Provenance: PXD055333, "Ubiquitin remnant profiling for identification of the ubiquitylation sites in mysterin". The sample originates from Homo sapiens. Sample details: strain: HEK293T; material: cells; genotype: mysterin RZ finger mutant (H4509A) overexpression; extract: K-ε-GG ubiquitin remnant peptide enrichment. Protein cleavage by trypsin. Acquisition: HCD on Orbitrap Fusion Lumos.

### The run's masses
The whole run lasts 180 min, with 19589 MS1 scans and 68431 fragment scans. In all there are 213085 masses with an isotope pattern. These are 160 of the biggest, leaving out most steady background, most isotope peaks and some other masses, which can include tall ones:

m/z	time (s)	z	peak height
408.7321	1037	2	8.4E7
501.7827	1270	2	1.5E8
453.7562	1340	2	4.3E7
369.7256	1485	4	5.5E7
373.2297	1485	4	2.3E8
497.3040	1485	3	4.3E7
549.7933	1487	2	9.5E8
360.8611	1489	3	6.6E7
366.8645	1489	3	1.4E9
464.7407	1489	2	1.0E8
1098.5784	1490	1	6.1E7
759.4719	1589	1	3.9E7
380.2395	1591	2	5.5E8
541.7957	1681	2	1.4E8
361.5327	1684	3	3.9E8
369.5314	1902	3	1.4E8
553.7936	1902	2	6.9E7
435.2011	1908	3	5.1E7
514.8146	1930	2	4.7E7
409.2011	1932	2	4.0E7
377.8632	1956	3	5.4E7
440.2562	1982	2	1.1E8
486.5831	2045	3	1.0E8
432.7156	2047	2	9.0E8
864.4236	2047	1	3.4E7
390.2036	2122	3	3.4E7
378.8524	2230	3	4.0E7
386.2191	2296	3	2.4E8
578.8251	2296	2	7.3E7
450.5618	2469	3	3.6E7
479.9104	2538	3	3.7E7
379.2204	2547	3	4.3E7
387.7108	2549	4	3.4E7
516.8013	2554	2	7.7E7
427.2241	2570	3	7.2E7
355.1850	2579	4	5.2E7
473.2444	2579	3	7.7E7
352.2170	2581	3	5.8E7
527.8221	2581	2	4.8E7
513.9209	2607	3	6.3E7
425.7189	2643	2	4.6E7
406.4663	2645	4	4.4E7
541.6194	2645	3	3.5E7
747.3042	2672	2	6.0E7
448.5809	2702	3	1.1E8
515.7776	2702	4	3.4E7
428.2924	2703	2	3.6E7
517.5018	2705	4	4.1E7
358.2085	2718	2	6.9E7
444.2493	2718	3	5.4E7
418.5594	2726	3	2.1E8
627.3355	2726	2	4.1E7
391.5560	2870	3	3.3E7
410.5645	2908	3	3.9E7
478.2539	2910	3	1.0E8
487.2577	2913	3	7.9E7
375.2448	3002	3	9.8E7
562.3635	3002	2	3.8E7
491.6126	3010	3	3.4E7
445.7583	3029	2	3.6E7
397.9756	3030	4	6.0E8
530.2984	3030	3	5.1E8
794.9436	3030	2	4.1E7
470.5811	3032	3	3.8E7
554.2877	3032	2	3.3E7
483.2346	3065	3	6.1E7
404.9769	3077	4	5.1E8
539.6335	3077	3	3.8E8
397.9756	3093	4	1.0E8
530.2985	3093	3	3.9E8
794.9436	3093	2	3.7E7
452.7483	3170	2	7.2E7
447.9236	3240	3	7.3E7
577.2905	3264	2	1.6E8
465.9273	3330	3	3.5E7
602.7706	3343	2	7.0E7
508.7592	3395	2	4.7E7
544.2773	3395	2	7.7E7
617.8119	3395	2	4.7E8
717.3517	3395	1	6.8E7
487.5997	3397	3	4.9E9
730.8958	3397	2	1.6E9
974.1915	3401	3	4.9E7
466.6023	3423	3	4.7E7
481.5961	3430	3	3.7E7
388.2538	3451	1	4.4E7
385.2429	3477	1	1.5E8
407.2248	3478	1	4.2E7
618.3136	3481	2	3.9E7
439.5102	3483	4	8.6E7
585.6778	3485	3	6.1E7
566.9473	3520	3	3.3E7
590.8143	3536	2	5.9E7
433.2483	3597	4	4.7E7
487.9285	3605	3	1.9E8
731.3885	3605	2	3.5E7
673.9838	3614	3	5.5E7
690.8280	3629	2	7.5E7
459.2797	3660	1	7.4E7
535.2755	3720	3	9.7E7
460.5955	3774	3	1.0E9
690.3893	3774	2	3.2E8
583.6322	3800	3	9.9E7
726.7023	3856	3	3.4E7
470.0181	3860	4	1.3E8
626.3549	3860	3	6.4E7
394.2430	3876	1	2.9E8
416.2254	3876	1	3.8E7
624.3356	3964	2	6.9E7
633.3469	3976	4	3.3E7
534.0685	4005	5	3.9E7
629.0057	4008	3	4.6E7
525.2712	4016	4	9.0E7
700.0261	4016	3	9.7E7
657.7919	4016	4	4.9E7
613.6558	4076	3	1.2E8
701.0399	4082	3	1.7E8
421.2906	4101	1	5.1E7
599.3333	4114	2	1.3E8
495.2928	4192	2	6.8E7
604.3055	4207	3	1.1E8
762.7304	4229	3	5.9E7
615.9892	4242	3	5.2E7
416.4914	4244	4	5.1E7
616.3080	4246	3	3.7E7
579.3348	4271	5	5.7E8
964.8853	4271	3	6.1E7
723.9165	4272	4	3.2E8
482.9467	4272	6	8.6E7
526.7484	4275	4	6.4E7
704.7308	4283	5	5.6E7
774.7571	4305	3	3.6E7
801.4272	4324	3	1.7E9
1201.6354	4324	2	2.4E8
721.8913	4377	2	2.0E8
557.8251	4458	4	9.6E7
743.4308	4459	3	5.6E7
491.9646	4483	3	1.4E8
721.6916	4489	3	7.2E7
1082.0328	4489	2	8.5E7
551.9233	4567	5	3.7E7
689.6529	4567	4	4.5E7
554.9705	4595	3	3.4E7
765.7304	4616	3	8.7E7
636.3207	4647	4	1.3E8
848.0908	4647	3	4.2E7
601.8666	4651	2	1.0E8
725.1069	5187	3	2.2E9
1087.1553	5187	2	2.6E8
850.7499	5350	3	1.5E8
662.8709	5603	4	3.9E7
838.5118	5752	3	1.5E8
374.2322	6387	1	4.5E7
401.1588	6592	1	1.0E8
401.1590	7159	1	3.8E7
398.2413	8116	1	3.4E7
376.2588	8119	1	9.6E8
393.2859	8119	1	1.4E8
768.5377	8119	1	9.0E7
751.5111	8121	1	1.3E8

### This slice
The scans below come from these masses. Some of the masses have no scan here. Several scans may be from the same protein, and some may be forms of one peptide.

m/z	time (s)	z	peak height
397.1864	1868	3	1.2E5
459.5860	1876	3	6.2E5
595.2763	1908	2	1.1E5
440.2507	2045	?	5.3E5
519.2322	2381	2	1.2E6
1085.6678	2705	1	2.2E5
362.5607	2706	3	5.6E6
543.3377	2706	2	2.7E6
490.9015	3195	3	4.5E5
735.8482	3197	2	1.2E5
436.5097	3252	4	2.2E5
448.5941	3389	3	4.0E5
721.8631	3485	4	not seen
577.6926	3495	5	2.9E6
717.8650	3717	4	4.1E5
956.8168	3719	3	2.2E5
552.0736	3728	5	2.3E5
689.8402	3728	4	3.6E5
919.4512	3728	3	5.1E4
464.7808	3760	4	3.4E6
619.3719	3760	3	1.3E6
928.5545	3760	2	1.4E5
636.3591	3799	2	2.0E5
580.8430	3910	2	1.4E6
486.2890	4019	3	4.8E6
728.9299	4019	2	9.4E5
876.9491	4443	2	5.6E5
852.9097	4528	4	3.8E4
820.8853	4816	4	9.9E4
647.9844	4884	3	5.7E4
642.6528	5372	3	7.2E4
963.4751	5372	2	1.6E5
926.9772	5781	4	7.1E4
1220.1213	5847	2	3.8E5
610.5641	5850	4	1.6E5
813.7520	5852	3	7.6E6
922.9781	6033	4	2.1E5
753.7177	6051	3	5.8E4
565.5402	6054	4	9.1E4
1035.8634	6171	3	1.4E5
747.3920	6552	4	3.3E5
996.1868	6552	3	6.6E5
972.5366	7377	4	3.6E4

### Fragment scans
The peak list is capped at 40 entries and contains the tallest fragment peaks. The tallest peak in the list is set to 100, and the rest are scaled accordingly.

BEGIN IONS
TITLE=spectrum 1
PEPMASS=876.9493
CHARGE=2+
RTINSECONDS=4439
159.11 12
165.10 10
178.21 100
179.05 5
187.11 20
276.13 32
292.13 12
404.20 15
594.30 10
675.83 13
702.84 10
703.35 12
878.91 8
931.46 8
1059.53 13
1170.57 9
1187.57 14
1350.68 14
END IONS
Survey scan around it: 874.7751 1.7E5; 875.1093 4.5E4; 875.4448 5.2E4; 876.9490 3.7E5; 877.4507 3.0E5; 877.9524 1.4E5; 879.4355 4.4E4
Proposed sequence: FQQGK(+114.04)DLQQYVSVV (99%)
Peaks accounted for: b2 = 276.13, b3 = 404.20, b5 = 703.35, b7 = 931.46, b8 = 1059.53, b9 = 1187.57, b9^2 = 594.30, b10^2 = 675.83, b9-NH3 = 1170.57

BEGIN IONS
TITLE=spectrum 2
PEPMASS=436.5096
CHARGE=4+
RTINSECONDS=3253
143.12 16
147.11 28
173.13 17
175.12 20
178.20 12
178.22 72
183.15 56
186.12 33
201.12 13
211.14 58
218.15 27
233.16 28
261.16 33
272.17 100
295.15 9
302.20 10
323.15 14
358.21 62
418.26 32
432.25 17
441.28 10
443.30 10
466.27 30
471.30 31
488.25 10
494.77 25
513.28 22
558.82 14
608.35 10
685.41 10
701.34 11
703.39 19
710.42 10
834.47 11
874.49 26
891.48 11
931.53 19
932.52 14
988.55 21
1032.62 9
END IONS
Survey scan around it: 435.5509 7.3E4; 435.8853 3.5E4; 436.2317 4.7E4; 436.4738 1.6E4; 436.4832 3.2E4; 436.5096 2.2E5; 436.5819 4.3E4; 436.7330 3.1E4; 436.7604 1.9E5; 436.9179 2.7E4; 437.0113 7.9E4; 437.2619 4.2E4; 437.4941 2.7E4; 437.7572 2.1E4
Proposed sequence: PLFLVGKPGSSK(+114.04)SLAK (99%)
Peaks accounted for: y1 = 147.11, y2 = 218.15, y4 = 418.26, y7 = 834.47, y8 = 891.48, y9 = 988.55, y9^2 = 494.77, y10^2 = 558.82, b2 = 211.14, b3 = 358.21, b4 = 471.30, y2-NH3 = 201.12, a2 = 183.15, a4 = 443.30, precursor-NH3^4 = 432.25, int GK = 186.12, int LF-CO = 233.16, int LF = 261.16

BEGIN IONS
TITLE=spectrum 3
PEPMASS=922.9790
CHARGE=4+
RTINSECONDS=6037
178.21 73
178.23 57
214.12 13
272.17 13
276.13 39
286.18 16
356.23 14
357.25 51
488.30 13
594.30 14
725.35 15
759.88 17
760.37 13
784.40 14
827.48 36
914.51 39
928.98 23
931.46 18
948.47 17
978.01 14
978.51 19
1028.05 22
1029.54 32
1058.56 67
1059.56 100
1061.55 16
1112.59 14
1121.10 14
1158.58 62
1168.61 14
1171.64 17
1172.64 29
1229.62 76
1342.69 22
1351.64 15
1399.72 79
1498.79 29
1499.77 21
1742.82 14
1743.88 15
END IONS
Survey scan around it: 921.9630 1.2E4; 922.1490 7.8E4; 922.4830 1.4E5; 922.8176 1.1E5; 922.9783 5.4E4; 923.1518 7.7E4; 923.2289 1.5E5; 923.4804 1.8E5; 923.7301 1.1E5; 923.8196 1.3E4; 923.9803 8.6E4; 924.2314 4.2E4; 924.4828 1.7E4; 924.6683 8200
Against scan 1, the neutral mass is about 1936.00 Da heavier. Recurring here: scan 1's b2, b7 and b9^2.
Proposed sequence: FQQGK(+114.04)DLQQYVSVVVLDEVGLAEDSPK(+114.04)MPLK (85%)
Peaks accounted for: y3 = 357.25, y6 = 827.48, y7 = 914.51, y8 = 1029.54, y9 = 1158.58, y10 = 1229.62, y11 = 1342.69, y12 = 1399.72, y13 = 1498.79, y17^2 = 978.01, b2 = 276.13, b7 = 931.46, b9^2 = 594.30, b11^2 = 725.35, b12-H2O^2 = 759.88, b12-NH3^2 = 760.37, int VSV = 286.18, y17^2 M+1 = 978.51

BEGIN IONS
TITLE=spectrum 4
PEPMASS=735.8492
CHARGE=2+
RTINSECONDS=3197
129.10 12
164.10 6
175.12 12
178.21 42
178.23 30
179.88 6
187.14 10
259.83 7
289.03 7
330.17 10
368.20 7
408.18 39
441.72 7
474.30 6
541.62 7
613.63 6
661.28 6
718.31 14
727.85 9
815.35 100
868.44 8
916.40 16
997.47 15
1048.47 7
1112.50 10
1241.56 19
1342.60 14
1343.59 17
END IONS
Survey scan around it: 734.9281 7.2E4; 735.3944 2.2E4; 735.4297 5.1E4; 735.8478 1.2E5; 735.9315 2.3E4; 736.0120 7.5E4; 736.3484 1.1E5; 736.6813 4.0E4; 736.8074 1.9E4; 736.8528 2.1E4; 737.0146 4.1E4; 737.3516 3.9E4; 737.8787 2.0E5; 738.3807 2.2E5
Proposed sequence: KTEDEC(+57.02)SFVSLR (99%)
Peaks accounted for: y1 = 175.12, y4 = 474.30, y7 = 868.44, y8 = 997.47, y9 = 1112.50, y10 = 1241.56, y11 = 1342.60

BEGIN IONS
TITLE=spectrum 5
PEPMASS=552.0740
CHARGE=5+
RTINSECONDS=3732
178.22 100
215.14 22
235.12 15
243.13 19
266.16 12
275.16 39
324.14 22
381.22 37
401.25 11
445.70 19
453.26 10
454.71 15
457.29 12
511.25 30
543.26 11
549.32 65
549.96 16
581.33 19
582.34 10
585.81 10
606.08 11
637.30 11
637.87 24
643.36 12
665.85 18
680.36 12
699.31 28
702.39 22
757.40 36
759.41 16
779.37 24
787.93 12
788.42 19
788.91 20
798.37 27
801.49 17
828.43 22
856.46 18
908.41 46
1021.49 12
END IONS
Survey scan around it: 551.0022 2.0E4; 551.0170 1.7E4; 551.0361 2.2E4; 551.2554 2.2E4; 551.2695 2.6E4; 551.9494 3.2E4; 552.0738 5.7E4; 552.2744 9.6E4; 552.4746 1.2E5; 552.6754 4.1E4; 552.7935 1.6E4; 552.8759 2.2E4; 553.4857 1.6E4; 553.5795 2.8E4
Proposed sequence: M(+15.99)PLK(+114.04)TLHPLLEDGC(+57.02)IEDDPAPHK (90%)
Peaks accounted for: y3 = 381.22, y5 = 549.32, y5^2 = 275.16, y7 = 779.37, y8 = 908.41, y8^2 = 454.71, y9 = 1021.49, y9^2 = 511.25, b9^2 = 581.33, b10^2 = 637.87, b11^2 = 702.39, b13^2 = 788.42, y8-H2O^2 = 445.70, int TL = 215.14, int HP = 235.12, int LE = 243.13
Probable co-eluting peptide: HWPFMVVNDAGRPK, 3+, precursor 551.95. Ions: b2 = 324.14, y4 = 457.29, y6 = 643.36, b5 = 699.31, y7 = 757.40, y8 = 856.46

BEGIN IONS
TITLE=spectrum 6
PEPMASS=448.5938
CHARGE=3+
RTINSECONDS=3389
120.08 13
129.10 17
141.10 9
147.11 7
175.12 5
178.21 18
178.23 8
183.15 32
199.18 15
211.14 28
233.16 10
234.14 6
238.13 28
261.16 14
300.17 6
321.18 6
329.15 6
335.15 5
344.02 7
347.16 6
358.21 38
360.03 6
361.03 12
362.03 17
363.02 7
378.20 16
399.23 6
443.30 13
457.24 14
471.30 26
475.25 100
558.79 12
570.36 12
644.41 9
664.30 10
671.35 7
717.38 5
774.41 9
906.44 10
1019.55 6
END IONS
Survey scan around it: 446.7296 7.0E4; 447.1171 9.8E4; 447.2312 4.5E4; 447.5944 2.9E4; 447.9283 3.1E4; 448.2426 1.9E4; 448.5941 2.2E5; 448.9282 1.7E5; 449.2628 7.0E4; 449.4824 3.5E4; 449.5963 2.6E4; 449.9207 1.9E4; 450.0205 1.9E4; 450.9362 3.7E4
Compared with scan 2, this peptide measures about 399.25 Da lighter. Shared peaks include scan 2's b2, b3, b4 and y1.
Proposed sequence: PLFLVGK(+114.04)PGSSK (99%)
Peaks accounted for: y1 = 147.11, y2 = 234.14, y3 = 321.18, y4 = 378.20, y5 = 475.25, y5^2 = 238.13, y6 = 717.38, y7 = 774.41, b2 = 211.14, b3 = 358.21, b4 = 471.30, b5 = 570.36, y1-H2O = 129.10, y5-H2O = 457.24, a2 = 183.15, a4 = 443.30, int LF-CO = 233.16, int LF = 261.16, int GK(+114.04) = 300.17, int PGSS = 329.15, int VGK(+114.04) = 399.23, F immonium = 120.08

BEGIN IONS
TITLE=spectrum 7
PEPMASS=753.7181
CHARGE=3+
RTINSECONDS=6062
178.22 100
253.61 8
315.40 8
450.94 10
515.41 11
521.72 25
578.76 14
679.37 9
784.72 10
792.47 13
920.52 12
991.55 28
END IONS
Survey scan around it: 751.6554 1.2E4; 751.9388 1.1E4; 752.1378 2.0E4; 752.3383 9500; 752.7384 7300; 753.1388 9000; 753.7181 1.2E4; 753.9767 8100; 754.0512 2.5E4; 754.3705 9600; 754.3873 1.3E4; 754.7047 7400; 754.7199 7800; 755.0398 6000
Proposed sequence: WFHEHSAM(+15.99)LLAQLNAFLSK (90%)
Peaks accounted for: y6 = 679.37, y7 = 792.47, y8 = 920.52, y9 = 991.55, b8^2 = 521.72

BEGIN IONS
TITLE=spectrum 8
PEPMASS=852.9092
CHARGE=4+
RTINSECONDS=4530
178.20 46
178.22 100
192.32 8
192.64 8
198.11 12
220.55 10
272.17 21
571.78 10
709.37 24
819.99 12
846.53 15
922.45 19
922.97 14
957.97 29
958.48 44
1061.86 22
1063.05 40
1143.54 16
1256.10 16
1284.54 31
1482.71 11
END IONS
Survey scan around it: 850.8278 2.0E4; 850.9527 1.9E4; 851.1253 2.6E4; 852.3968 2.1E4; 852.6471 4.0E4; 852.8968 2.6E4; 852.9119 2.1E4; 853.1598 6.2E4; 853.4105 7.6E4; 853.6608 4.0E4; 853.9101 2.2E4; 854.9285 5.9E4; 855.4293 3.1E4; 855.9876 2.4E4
Proposed sequence: EVLC(+57.02)DHMVDGQPLAEDSGLHIIAAC(+57.02)NPYRK (60%)
Peaks accounted for: y16^2 = 922.45, y17^2 = 957.97, y19^2 = 1063.05, b11 = 1284.54, y17^2 M+1 = 958.48

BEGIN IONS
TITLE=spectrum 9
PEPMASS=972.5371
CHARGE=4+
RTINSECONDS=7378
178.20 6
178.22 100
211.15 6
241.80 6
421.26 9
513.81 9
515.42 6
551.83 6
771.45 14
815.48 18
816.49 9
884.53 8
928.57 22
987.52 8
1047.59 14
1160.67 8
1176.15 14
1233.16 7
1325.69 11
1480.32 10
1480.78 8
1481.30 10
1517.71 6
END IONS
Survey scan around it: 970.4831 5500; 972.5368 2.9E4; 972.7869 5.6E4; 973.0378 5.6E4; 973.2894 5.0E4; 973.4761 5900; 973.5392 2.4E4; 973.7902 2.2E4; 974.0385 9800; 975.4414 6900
Proposed sequence: VHALPPSLIPLVWDFGQLSDVAEK(+114.04)LYIQQIVQR (90%)
Peaks accounted for: y6 = 771.45, y7 = 884.53, y8 = 1047.59, y9 = 1160.67, y21^2 = 1325.69, b4 = 421.26, b8 = 815.48, b9 = 928.57

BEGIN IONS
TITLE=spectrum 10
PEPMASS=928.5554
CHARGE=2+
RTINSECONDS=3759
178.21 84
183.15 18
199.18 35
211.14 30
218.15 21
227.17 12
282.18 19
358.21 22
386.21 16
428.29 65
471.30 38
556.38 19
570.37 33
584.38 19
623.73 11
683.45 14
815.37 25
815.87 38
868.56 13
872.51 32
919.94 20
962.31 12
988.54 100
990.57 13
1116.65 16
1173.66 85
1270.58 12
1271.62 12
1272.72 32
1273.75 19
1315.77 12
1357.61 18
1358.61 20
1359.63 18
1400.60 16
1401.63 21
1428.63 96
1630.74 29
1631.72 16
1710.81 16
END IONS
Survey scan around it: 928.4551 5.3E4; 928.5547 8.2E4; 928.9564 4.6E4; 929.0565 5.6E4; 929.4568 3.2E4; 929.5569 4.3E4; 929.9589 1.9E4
Against scan 2, this peptide measures about 113.09 Da heavier. The peaks in common include that scan's y2 and y9. Moved by the same mass: that scan's b3 to 471.30 (b4 here), b4 to 584.38 (b5 here).
Proposed sequence: IPLFLVGKPGSSK(+114.04)SLAK (90%)
Peaks accounted for: y2 = 218.15, y9 = 988.54, y10 = 1116.65, y11 = 1173.66, y12 = 1272.72, b2 = 211.14, b4 = 471.30, b5 = 584.38, b6 = 683.45, b8 = 868.56, a2 = 183.15, a5 = 556.38, int PLF = 358.21, int PLFLV = 570.37

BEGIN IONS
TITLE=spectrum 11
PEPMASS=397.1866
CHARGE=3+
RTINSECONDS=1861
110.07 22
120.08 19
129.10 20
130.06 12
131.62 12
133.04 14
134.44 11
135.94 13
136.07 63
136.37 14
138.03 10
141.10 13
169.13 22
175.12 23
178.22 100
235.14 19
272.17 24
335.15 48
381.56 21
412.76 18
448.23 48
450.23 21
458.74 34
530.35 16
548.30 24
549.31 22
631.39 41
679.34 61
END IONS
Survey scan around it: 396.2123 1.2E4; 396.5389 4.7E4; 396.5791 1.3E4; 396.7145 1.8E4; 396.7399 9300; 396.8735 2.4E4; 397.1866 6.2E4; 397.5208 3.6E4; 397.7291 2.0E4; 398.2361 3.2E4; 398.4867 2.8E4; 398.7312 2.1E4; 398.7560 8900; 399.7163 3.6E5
Proposed sequence: KHSEEMIC(+57.02)R (90%)
Peaks accounted for: y1 = 175.12, y2 = 335.15, y3 = 448.23, H immonium = 110.07, C(cam) immonium = 133.04

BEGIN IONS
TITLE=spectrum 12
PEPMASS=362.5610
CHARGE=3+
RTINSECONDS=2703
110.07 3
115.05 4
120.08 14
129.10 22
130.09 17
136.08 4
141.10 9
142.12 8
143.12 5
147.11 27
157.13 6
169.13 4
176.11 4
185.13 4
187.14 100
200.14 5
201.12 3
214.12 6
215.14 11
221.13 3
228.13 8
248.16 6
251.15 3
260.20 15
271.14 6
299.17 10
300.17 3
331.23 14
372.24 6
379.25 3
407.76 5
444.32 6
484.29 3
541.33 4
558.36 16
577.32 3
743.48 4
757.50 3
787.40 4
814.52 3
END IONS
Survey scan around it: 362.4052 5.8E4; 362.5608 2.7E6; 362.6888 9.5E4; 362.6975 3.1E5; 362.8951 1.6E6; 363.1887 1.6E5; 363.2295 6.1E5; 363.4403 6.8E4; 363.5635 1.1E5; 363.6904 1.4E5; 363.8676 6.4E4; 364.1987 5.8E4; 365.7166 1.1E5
Proposed sequence: TIAK(+114.04)NLALK (99%)
Peaks accounted for: y1 = 147.11, y2 = 260.20, y3 = 331.23, y4 = 444.32, y5 = 558.36, b2 = 215.14, y1-H2O = 129.10, y1-NH3 = 130.09, a2 = 187.14, int IA-CO = 157.13, int IA = 185.13, int NL-CO = 200.14, int NL = 228.13, int NLA = 299.17

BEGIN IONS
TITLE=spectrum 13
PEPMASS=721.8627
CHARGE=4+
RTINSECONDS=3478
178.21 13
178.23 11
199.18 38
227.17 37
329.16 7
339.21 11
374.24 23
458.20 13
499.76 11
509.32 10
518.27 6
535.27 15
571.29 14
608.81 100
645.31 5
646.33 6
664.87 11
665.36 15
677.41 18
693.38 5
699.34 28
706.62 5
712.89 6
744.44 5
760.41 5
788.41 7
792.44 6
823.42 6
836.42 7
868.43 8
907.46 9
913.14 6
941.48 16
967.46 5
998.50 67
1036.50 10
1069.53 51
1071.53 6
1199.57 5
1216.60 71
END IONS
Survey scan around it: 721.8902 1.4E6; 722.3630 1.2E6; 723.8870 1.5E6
Against scan 5, this peptide measures about 128.09 Da heavier. The peaks in common include that scan's b13^2. Moved by the same mass, divided by the ion's charge: that scan's y3 to 509.32 (y4 here), y5 to 677.41 (y6 here), y5^2 to 339.21 (y6^2 here), y7 to 907.46 (y8 here), y8 to 1036.50 (y9 here).
Proposed sequence: M(+15.99)PLK(+114.04)TLHPLLEDGC(+57.02)IEDDPAPHKK (90%)
Peaks accounted for: y4 = 509.32, y6 = 677.41, y6^2 = 339.21, y7 = 792.44, y8 = 907.46, y9 = 1036.50, y17^2 = 967.46, y17^3 = 645.31, y23^3 = 913.14, b13^2 = 788.41, b14^2 = 868.43, b11-H2O^2 = 693.38

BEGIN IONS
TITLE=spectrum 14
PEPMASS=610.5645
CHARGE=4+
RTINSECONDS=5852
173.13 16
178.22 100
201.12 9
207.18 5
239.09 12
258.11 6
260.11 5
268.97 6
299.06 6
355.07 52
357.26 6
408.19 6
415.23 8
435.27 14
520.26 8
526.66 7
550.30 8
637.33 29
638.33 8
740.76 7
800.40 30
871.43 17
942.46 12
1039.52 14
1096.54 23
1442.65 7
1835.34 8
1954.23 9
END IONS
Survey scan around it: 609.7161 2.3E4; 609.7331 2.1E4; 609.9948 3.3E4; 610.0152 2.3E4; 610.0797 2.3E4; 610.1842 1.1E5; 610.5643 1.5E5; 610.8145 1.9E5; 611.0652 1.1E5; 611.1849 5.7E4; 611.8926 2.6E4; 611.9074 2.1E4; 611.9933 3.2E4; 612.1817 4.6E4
Proposed sequence: SLAK(+114.04)TIVADAMQGPAAYSDLFR (90%)
Peaks accounted for: y3 = 435.27, y4 = 550.30, y5 = 637.33, y6 = 800.40, y7 = 871.43, y8 = 942.46, y9 = 1039.52, y9^2 = 520.26, y10 = 1096.54, b2 = 201.12, a2 = 173.13, int ADA = 258.11, int MQ = 260.11, int AK(+114.04)T = 415.23

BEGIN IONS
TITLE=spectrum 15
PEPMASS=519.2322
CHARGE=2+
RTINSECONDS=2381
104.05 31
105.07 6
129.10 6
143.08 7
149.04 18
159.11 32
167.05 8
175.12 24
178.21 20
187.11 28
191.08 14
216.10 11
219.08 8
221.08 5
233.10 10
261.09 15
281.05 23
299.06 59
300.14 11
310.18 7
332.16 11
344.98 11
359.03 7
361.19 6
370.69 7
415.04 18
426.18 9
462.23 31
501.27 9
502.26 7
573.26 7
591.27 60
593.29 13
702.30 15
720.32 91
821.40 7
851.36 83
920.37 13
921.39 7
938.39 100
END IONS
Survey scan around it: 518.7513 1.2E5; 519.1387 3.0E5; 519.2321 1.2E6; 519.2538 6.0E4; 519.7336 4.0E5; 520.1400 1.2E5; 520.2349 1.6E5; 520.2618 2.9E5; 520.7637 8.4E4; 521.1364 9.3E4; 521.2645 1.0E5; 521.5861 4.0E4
Proposed sequence: VSMEETADR (99%)
Peaks accounted for: y1 = 175.12, y3 = 361.19, y4 = 462.23, y5 = 591.27, y6 = 720.32, y7 = 851.36, y7^2 = 426.18, y8 = 938.39, b2 = 187.11, y5-H2O = 573.26, y6-H2O = 702.30, y8-H2O = 920.37, b3-H2O = 300.14, a2 = 159.11, int SM-CO = 191.08, int SM = 219.08, int ME-CO = 233.10, int ME = 261.09, M immonium = 104.05

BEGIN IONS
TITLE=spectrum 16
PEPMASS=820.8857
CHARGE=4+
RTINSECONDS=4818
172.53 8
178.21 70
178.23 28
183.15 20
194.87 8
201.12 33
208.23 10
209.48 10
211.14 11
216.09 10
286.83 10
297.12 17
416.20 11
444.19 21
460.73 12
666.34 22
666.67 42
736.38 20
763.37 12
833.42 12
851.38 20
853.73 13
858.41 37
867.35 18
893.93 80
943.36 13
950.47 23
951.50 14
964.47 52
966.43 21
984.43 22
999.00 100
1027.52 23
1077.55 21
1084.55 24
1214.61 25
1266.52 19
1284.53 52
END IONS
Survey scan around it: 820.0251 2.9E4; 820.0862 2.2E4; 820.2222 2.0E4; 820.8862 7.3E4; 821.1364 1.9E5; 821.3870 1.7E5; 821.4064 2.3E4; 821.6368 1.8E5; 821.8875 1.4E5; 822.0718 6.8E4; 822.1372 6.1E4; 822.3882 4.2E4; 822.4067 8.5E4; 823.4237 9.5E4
Proposed sequence: EVLC(+57.02)DHMVDGQPLAEDSGLHIIAAC(+57.02)NPYR (90%)
Peaks accounted for: y7 = 851.38, y8 = 964.47, y9 = 1077.55, y10 = 1214.61, y13^2 = 736.38, y15^2 = 858.41, y16^2 = 893.93, y17^2 = 950.47, y18^2 = 999.00, y18^3 = 666.34, b8 = 984.43, b11 = 1284.53, b7-H2O = 867.35, b8-H2O = 966.43, b11-H2O = 1266.52, a2 = 201.12, int PL-CO = 183.15, int PL = 211.14, int IAAC(+57.02) = 416.20, y18^3 M+1 = 666.67

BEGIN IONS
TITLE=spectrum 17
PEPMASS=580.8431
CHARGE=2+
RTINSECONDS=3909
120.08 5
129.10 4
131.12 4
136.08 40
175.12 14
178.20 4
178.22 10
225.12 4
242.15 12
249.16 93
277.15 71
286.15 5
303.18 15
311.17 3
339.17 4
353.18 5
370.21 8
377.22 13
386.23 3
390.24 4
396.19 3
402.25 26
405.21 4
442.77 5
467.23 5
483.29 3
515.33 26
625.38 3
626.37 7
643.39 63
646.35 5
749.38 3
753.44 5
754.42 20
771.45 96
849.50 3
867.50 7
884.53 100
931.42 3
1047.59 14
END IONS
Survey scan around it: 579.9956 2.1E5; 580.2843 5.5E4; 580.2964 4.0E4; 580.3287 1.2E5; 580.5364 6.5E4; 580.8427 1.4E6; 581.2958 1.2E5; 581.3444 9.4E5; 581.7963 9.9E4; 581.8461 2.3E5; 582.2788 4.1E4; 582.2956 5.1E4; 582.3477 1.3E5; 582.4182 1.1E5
Relative to scan 9, this peptide measures about 2726.45 Da lighter. Recurring here: that scan's y6, y7 and y8.
Proposed sequence: LYIQQIVQR (99%)
Peaks accounted for: y1 = 175.12, y2 = 303.18, y3 = 402.25, y4 = 515.33, y5 = 643.39, y6 = 771.45, y6^2 = 386.23, y7 = 884.53, y7^2 = 442.77, y8 = 1047.59, b2 = 277.15, b3 = 390.24, b5 = 646.35, y2-NH3 = 286.15, y5-NH3 = 626.37, y6-NH3 = 754.42, y7-NH3 = 867.50, a2 = 249.16, int IQ = 242.15, int IQQ = 370.21, int YIQ = 405.21, int IQQI = 483.29, Y immonium = 136.08

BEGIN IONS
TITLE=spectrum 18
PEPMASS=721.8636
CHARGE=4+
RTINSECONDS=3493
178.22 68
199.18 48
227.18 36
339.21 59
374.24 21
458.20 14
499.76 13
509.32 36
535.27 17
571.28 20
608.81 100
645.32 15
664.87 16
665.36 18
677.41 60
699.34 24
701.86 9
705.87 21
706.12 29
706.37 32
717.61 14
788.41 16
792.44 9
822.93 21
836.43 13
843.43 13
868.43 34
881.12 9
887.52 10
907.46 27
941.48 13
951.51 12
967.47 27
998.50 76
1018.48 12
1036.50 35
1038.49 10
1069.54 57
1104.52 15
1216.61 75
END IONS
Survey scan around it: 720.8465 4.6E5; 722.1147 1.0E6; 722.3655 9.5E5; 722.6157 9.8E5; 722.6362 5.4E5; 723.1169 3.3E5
The same precursor as scan 13 and at about the same time. The peaks in common include scan 13's y4, y6, y6^2, y7, y8, y9, y17^2 and y17^3.
Proposed sequence: M(+15.99)PLK(+114.04)TLHPLLEDGC(+57.02)IEDDPAPHKK (90%)
Peaks accounted for: y4 = 509.32, y6 = 677.41, y6^2 = 339.21, y7 = 792.44, y8 = 907.46, y9 = 1036.50, y17^2 = 967.47, y17^3 = 645.32, b7 = 951.51, b13^2 = 788.41, b14^2 = 868.43, b18^2 = 1104.52, b7-CH4SO = 887.52, b17-NH3^2 = 1038.49, precursor-CH4SO^4 = 705.87, precursor-NH3^4 = 717.61, precursor-CH4SO^4 M+1 = 706.12, precursor-CH4SO^4 M+2 = 706.37

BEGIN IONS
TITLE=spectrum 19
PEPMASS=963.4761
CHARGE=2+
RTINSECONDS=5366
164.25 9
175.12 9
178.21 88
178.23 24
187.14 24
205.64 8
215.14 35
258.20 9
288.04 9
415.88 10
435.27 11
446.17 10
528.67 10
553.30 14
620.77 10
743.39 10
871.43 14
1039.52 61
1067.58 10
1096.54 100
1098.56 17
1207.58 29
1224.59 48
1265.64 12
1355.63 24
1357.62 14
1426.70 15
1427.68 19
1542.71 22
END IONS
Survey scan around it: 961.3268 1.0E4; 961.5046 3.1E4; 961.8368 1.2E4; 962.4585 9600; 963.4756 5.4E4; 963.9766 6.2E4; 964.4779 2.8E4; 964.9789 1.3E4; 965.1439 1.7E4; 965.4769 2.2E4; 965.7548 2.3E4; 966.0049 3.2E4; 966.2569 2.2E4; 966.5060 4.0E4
Relative to scan 14, the neutral mass is about 513.29 Da lighter. The peaks in common include scan 14's y3, y7, y9 and y10.
Proposed sequence: TIVADAMQGPAAYSDLFR (99%)
Peaks accounted for: y1 = 175.12, y3 = 435.27, y7 = 871.43, y9 = 1039.52, y10 = 1096.54, y11 = 1224.59, y12 = 1355.63, b2 = 215.14, y11-NH3 = 1207.58, b6-H2O = 553.30, a2 = 187.14, int DAMQ = 446.17

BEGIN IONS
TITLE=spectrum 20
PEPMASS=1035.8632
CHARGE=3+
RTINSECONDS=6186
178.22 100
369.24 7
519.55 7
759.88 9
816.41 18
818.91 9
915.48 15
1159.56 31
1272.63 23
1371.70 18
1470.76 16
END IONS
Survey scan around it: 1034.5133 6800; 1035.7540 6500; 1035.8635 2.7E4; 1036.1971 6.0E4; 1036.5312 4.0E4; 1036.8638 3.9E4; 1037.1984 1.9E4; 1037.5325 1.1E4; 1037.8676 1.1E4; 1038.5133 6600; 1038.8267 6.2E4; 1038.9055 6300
Proposed sequence: FQQGK(+114.04)DLQQYVSVVVLDEVGLAEDSPK (60%)
Peaks accounted for: y8 = 816.41, y9 = 915.48, y11 = 1159.56, y12 = 1272.63, y13 = 1371.70, y14 = 1470.76

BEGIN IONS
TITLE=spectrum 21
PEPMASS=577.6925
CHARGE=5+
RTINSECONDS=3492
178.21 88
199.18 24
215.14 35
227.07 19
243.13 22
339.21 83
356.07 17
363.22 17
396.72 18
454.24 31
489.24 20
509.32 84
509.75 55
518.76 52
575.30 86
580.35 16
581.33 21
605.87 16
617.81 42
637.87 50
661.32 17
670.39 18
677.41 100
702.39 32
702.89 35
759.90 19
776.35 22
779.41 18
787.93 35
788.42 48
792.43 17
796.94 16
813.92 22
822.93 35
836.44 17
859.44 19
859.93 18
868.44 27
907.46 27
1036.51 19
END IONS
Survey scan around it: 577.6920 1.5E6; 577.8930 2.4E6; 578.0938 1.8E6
The same neutral mass as scan 18, at another charge and at about the same time. Recurring here: that scan's b13^2, b14^2, y4, y6, y6^2, y7, y8 and y9.
Proposed sequence: M(+15.99)PLK(+114.04)TLHPLLEDGC(+57.02)IEDDPAPHKK (99%)
Peaks accounted for: y4 = 509.32, y5 = 580.35, y6 = 677.41, y6^2 = 339.21, y7 = 792.43, y7^2 = 396.72, y8 = 907.46, y8^2 = 454.24, y9 = 1036.51, y9^2 = 518.76, y10^2 = 575.30, b9^2 = 581.33, b10^2 = 637.87, b11^2 = 702.39, b12^2 = 759.90, b13^2 = 788.42, b14^2 = 868.44, y9-H2O^2 = 509.75, b13-H2O^2 = 779.41, b14-NH3^2 = 859.93, int TL = 215.14, int LE = 243.13, int PHK = 363.22, b11^2 M+1 = 702.89

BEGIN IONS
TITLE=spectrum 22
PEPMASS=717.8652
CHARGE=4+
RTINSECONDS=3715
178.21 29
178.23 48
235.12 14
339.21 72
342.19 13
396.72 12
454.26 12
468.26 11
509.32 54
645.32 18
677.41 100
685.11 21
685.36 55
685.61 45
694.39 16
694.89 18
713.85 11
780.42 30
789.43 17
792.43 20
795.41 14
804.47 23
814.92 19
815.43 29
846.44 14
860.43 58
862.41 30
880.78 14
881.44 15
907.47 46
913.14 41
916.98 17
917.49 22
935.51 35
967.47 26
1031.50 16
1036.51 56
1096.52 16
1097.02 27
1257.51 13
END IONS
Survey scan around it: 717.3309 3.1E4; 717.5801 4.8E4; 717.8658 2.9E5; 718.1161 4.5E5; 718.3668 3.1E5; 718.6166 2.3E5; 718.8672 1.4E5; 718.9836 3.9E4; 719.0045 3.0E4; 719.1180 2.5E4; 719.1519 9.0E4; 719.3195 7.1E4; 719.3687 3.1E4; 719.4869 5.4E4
Compared with scan 13, this peptide measures about 15.99 Da lighter. Shared peaks include that scan's y6, y6^2, y7, y8, y9, y17^2, y17^3 and y23^3. Moved by the same mass, divided by the ion's charge: that scan's b13^2 to 780.42, b14^2 to 860.43.
Proposed sequence: MPLK(+114.04)TLHPLLEDGC(+57.02)IEDDPAPHKK (99%)
Peaks accounted for: y4 = 509.32, y6 = 677.41, y6^2 = 339.21, y7 = 792.43, y7^2 = 396.72, y8 = 907.47, y9 = 1036.51, y15^2 = 862.41, y17^2 = 967.47, y17^3 = 645.32, y22^3 = 880.78, y23^3 = 913.14, y23^4 = 685.11, b3 = 342.19, b7 = 935.51, b7^2 = 468.26, b11^2 = 694.39, b13^2 = 780.42, b14^2 = 860.43, b15^2 = 916.98, b18^2 = 1096.52, b7-H2O = 917.49, int HP = 235.12, y23^4 M+1 = 685.36, y23^4 M+2 = 685.61, b11^2 M+1 = 694.89, b18^2 M+1 = 1097.02

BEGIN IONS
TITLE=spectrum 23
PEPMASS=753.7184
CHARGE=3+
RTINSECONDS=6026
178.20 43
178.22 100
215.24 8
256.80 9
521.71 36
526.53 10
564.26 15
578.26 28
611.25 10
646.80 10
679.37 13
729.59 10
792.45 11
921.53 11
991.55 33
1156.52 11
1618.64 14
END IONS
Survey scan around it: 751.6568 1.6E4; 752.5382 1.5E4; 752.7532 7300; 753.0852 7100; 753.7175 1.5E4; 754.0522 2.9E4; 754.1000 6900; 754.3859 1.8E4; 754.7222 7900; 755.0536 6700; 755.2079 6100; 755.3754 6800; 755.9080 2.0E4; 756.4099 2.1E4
Same precursor as scan 7. The peaks in common include that scan's b8^2, y6 and y9.
Proposed sequence: WFHEHSAM(+15.99)LLAQLNAFLSK (90%)
Peaks accounted for: y6 = 679.37, y7 = 792.45, y9 = 991.55, b8^2 = 521.71, b9^2 = 578.26

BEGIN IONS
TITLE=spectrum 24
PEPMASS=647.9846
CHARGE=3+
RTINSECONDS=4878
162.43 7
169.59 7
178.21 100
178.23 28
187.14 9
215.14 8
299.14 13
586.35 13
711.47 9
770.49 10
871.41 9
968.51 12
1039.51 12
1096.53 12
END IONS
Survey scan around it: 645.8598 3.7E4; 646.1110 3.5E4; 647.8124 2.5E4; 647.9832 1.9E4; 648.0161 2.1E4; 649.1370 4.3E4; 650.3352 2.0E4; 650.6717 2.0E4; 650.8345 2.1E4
Compared with scan 19, this peptide measures about 15.99 Da heavier. Shared peaks include scan 19's b2, y9 and y10.
Proposed sequence: TIVADAM(+15.99)QGPAAYSDLFR (60%)
Peaks accounted for: y9 = 1039.51, y10 = 1096.53, b2 = 215.14, a2 = 187.14

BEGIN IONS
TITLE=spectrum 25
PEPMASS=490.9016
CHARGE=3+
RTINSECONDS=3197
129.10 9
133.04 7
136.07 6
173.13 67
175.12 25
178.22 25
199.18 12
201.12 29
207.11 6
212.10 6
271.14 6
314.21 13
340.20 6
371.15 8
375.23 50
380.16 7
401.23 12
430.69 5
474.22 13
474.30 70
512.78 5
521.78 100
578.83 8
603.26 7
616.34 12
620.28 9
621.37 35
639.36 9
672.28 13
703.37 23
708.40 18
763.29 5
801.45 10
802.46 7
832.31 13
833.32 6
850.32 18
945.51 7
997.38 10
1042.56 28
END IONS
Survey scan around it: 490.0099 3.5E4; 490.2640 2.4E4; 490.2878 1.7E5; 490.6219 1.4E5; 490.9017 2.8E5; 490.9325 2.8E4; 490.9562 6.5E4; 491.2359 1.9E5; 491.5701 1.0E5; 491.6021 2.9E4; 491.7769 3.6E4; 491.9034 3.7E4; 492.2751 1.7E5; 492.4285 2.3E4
Proposed sequence: KTEDEC(+57.02)SFVSLR (99%)
Peaks accounted for: y1 = 175.12, y3 = 375.23, y4 = 474.30, y5 = 621.37, y6 = 708.40, b4 = 474.22, b5 = 603.26, b6 = 763.29, b7 = 850.32, b8 = 997.38, b7-H2O = 832.31, C(cam) immonium = 133.04

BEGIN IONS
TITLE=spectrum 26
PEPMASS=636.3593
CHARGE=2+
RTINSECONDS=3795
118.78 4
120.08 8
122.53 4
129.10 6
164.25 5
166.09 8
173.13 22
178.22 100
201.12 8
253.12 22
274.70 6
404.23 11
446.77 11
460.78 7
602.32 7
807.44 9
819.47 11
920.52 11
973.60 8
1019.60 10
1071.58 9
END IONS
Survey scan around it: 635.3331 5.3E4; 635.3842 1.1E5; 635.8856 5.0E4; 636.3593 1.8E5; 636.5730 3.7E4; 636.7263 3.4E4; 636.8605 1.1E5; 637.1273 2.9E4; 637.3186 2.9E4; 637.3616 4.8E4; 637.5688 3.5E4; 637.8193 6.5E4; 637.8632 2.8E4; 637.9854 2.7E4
Proposed sequence: SLK(+114.04)QVHLVSF (99%)
Peaks accounted for: y1 = 166.09, y2 = 253.12, y5 = 602.32, y8 = 1071.58, b2 = 201.12, b6 = 807.44, b6^2 = 404.23, b7 = 920.52, b7^2 = 460.78, b8 = 1019.60, a2 = 173.13, F immonium = 120.08

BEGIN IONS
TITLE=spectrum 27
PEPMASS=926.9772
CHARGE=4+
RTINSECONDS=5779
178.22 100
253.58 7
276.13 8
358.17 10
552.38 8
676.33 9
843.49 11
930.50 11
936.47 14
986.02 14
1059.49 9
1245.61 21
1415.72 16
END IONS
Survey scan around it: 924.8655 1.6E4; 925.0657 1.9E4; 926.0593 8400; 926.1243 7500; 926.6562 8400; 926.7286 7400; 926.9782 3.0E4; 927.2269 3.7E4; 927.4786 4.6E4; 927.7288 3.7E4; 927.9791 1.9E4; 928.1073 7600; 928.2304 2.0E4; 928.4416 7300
Proposed sequence: FQQGK(+114.04)DLQQYVSVVVLDEVGLAEDSPK(+114.04)M(+15.99)PLK (30%)
Peaks accounted for: y7 = 930.50, y10 = 1245.61, y12 = 1415.72, y16^2 = 936.47, y17^2 = 986.02, b2 = 276.13

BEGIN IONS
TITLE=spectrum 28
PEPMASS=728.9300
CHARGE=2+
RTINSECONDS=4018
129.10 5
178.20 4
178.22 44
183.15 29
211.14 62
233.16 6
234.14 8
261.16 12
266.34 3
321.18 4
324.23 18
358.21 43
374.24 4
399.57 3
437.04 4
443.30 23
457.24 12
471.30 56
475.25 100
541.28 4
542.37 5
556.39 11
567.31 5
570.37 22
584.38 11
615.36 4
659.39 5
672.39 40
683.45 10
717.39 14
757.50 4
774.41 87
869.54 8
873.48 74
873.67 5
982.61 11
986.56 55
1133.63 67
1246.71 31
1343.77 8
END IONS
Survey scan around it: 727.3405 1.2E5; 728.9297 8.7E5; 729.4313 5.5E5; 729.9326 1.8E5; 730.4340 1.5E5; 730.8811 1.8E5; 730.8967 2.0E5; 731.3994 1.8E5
Relative to scan 6, the neutral mass is about 113.09 Da heavier. Shared peaks include scan 6's y2, y3, y5, y6 and y7. Shifted by that mass: that scan's b2 to 324.23 (b3 here), b3 to 471.30 (b4 here), b4 to 584.38 (b5 here), b5 to 683.45 (b6 here).
Proposed sequence: IPLFLVGK(+114.04)PGSSK (99%)
Peaks accounted for: y2 = 234.14, y3 = 321.18, y5 = 475.25, y6 = 717.39, y7 = 774.41, y8 = 873.48, y9 = 986.56, y10 = 1133.63, y11 = 1246.71, y12 = 1343.77, y12^2 = 672.39, b2 = 211.14, b3 = 324.23, b4 = 471.30, b5 = 584.38, b6 = 683.45, b8 = 982.61, y1-H2O = 129.10, y5-H2O = 457.24, y11-NH3^2 = 615.36, a2 = 183.15, a4 = 443.30, a5 = 556.39, int LF-CO = 233.16, int LF = 261.16, int PLF = 358.21, int LFL = 374.24, int PLFLV = 570.37

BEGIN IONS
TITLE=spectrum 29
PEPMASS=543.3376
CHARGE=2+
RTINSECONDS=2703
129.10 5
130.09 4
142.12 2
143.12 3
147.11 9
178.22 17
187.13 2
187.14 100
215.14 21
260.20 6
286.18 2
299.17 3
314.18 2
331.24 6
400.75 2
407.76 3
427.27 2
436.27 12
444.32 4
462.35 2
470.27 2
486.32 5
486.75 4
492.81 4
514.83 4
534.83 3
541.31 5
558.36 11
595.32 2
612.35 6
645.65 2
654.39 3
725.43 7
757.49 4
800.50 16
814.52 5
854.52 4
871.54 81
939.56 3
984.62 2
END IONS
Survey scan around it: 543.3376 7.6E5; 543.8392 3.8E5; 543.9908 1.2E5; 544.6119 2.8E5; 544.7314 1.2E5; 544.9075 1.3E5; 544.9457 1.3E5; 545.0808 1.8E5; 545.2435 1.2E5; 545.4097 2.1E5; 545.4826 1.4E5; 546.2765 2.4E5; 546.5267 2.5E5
Same neutral mass as scan 12, at another charge and at about the same time. The peaks in common include scan 12's b2, y1, y2, y3, y4 and y5.
Proposed sequence: TIAK(+114.04)NLALK (99%)
Peaks accounted for: y1 = 147.11, y2 = 260.20, y3 = 331.24, y4 = 444.32, y5 = 558.36, y6 = 800.50, y6^2 = 400.75, y7 = 871.54, y7^2 = 436.27, y8 = 984.62, y8^2 = 492.81, b2 = 215.14, b3 = 286.18, b8 = 939.56, y1-H2O = 129.10, y1-NH3 = 130.09, y7-NH3 = 854.52, a2 = 187.14, int NLA = 299.17, int AK(+114.04) = 314.18, int IAK(+114.04) = 427.27, int K(+114.04)NL = 470.27, int IAK(+114.04)N = 541.31

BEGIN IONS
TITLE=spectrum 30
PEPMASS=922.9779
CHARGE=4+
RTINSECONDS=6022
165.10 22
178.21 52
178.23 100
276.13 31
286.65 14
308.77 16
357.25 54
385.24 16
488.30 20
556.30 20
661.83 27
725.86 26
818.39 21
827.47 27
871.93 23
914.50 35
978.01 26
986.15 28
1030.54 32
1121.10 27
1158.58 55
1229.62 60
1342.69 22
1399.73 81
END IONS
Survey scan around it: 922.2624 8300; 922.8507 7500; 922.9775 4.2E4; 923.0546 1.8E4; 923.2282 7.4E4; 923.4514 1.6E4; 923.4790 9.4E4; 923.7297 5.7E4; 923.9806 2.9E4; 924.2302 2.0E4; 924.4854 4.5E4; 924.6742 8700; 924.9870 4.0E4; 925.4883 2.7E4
Proposed sequence: FQQGK(+114.04)DLQQYVSVVVLDEVGLAEDSPK(+114.04)MPLK (40%)
Peaks accounted for: y3 = 357.25, y6 = 827.47, y7 = 914.50, y9 = 1158.58, y10 = 1229.62, y11 = 1342.69, y12 = 1399.73, y15^2 = 871.93, y17^2 = 978.01, b2 = 276.13, b6 = 818.39, int VSVV = 385.24

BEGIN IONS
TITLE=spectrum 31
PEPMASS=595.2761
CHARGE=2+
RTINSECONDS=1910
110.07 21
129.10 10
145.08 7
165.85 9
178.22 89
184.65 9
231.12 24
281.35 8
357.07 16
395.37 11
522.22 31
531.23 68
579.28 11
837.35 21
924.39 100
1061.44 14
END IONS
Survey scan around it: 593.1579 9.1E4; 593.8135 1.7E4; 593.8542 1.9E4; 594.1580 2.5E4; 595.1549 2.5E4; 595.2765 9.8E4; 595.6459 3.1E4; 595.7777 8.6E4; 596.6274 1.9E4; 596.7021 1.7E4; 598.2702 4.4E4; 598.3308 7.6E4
Proposed sequence: KHSEEMIC(+57.02)R (99%)
Peaks accounted for: y4 = 579.28, y6 = 837.35, y7 = 924.39, y8 = 1061.44, y8^2 = 531.23, y8-H2O^2 = 522.22, H immonium = 110.07

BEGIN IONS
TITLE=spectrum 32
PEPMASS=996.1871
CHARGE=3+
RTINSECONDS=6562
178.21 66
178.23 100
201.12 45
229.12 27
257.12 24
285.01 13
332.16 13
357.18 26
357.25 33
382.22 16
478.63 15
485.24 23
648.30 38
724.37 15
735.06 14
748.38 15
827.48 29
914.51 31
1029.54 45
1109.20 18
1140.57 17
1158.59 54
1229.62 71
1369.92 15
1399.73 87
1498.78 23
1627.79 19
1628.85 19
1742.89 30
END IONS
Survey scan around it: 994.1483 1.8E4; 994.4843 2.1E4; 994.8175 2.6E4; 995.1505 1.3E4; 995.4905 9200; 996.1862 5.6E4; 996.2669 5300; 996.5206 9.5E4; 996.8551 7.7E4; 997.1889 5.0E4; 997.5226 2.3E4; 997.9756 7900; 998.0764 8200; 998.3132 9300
Relative to scan 3, the neutral mass is about 702.35 Da lighter. The peaks in common include scan 3's y3, y6, y7, y8, y9, y10, y12 and y13. Moved by the same mass: scan 3's b7 to 229.12 (b2 here).
Proposed sequence: DLQQYVSVVVLDEVGLAEDSPK(+114.04)MPLK (99%)
Peaks accounted for: y3 = 357.25, y6 = 827.48, y7 = 914.51, y8 = 1029.54, y9 = 1158.59, y10 = 1229.62, y12 = 1399.73, y13 = 1498.78, y15 = 1742.89, b2 = 229.12, b3 = 357.18, b4 = 485.24, b5 = 648.30, y9-H2O = 1140.57, b15-NH3 = 1627.79, a2 = 201.12, int QQ = 257.12

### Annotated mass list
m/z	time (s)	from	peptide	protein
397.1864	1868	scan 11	KHSEEMIC(+57.02)R	RNF213
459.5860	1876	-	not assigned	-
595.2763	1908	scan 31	KHSEEMIC(+57.02)R	RNF213
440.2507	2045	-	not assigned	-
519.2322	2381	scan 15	VSMEETADR	RNF213
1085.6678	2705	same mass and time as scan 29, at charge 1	TIAK(+114.04)NLALK	RNF213
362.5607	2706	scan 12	TIAK(+114.04)NLALK	RNF213
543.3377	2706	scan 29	TIAK(+114.04)NLALK	RNF213
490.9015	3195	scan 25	KTEDEC(+57.02)SFVSLR	RNF213
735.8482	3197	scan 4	KTEDEC(+57.02)SFVSLR	RNF213
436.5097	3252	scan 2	PLFLVGKPGSSK(+114.04)SLAK	RNF213
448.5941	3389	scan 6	PLFLVGK(+114.04)PGSSK	RNF213
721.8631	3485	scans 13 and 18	M(+15.99)PLK(+114.04)TLHPLLEDGC(+57.02)IEDDPAPHKK	RNF213
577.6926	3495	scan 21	M(+15.99)PLK(+114.04)TLHPLLEDGC(+57.02)IEDDPAPHKK	RNF213
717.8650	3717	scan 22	MPLK(+114.04)TLHPLLEDGC(+57.02)IEDDPAPHKK	RNF213
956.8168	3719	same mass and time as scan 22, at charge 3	MPLK(+114.04)TLHPLLEDGC(+57.02)IEDDPAPHKK	RNF213
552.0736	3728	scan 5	M(+15.99)PLK(+114.04)TLHPLLEDGC(+57.02)IEDDPAPHK	RNF213
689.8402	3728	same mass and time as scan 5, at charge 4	M(+15.99)PLK(+114.04)TLHPLLEDGC(+57.02)IEDDPAPHK	RNF213
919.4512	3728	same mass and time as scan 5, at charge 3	M(+15.99)PLK(+114.04)TLHPLLEDGC(+57.02)IEDDPAPHK	RNF213
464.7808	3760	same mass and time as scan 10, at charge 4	IPLFLVGKPGSSK(+114.04)SLAK	RNF213
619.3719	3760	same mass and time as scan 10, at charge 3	IPLFLVGKPGSSK(+114.04)SLAK	RNF213
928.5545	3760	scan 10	IPLFLVGKPGSSK(+114.04)SLAK	RNF213
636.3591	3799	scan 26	SLK(+114.04)QVHLVSF	RNF213
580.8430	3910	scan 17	LYIQQIVQR	RNF213
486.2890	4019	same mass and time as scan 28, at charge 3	IPLFLVGK(+114.04)PGSSK	RNF213
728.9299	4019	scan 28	IPLFLVGK(+114.04)PGSSK	RNF213
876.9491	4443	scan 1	FQQGK(+114.04)DLQQYVSVV	RNF213
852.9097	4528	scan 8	EVLC(+57.02)DHMVDGQPLAEDSGLHIIAAC(+57.02)NPYRK (uncertain)	RNF213, if the peptide is right
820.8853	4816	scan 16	EVLC(+57.02)DHMVDGQPLAEDSGLHIIAAC(+57.02)NPYR	RNF213
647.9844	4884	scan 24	TIVADAM(+15.99)QGPAAYSDLFR (uncertain)	RNF213, if the peptide is right
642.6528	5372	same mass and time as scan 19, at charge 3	TIVADAMQGPAAYSDLFR	RNF213
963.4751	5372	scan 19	TIVADAMQGPAAYSDLFR	RNF213
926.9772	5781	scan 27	FQQGK(+114.04)DLQQYVSVVVLDEVGLAEDSPK(+114.04)M(+15.99)PLK (only a guess)	RNF213, if the peptide is right
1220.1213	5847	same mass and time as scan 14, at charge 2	SLAK(+114.04)TIVADAMQGPAAYSDLFR	RNF213
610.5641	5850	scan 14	SLAK(+114.04)TIVADAMQGPAAYSDLFR	RNF213
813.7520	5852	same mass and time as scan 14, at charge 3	SLAK(+114.04)TIVADAMQGPAAYSDLFR	RNF213
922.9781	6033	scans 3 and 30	FQQGK(+114.04)DLQQYVSVVVLDEVGLAEDSPK(+114.04)MPLK	RNF213
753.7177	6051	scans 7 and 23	WFHEHSAM(+15.99)LLAQLNAFLSK	RNF213
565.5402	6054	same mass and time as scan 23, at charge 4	WFHEHSAM(+15.99)LLAQLNAFLSK	RNF213
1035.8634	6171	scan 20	FQQGK(+114.04)DLQQYVSVVVLDEVGLAEDSPK (uncertain)	RNF213, if the peptide is right
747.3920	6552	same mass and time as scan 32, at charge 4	DLQQYVSVVVLDEVGLAEDSPK(+114.04)MPLK	RNF213
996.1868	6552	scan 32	DLQQYVSVVVLDEVGLAEDSPK(+114.04)MPLK	RNF213
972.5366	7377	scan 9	VHALPPSLIPLVWDFGQLSDVAEK(+114.04)LYIQQIVQR	RNF213

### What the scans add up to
- Scans 1, 2, 3, 4, 5, 6, 7, 9, 10, 11, 12, 13, 14, 15, 16, 17, 18, 19, 21, 22, 23, 25, 26, 28, 29, 31 and 32: 20 peptides of E3 ubiquitin-protein ligase RNF213 (RNF213, Q63HN8). These scans cover residues 2500-2537, 2547-2555, 2568-2600, 2628-2639, 2650-2668, 2741-2749, 2763-2807 and 2828-2878 of its 5207 residues. Scans 8, 20, 24, 27 and 30 may belong here too.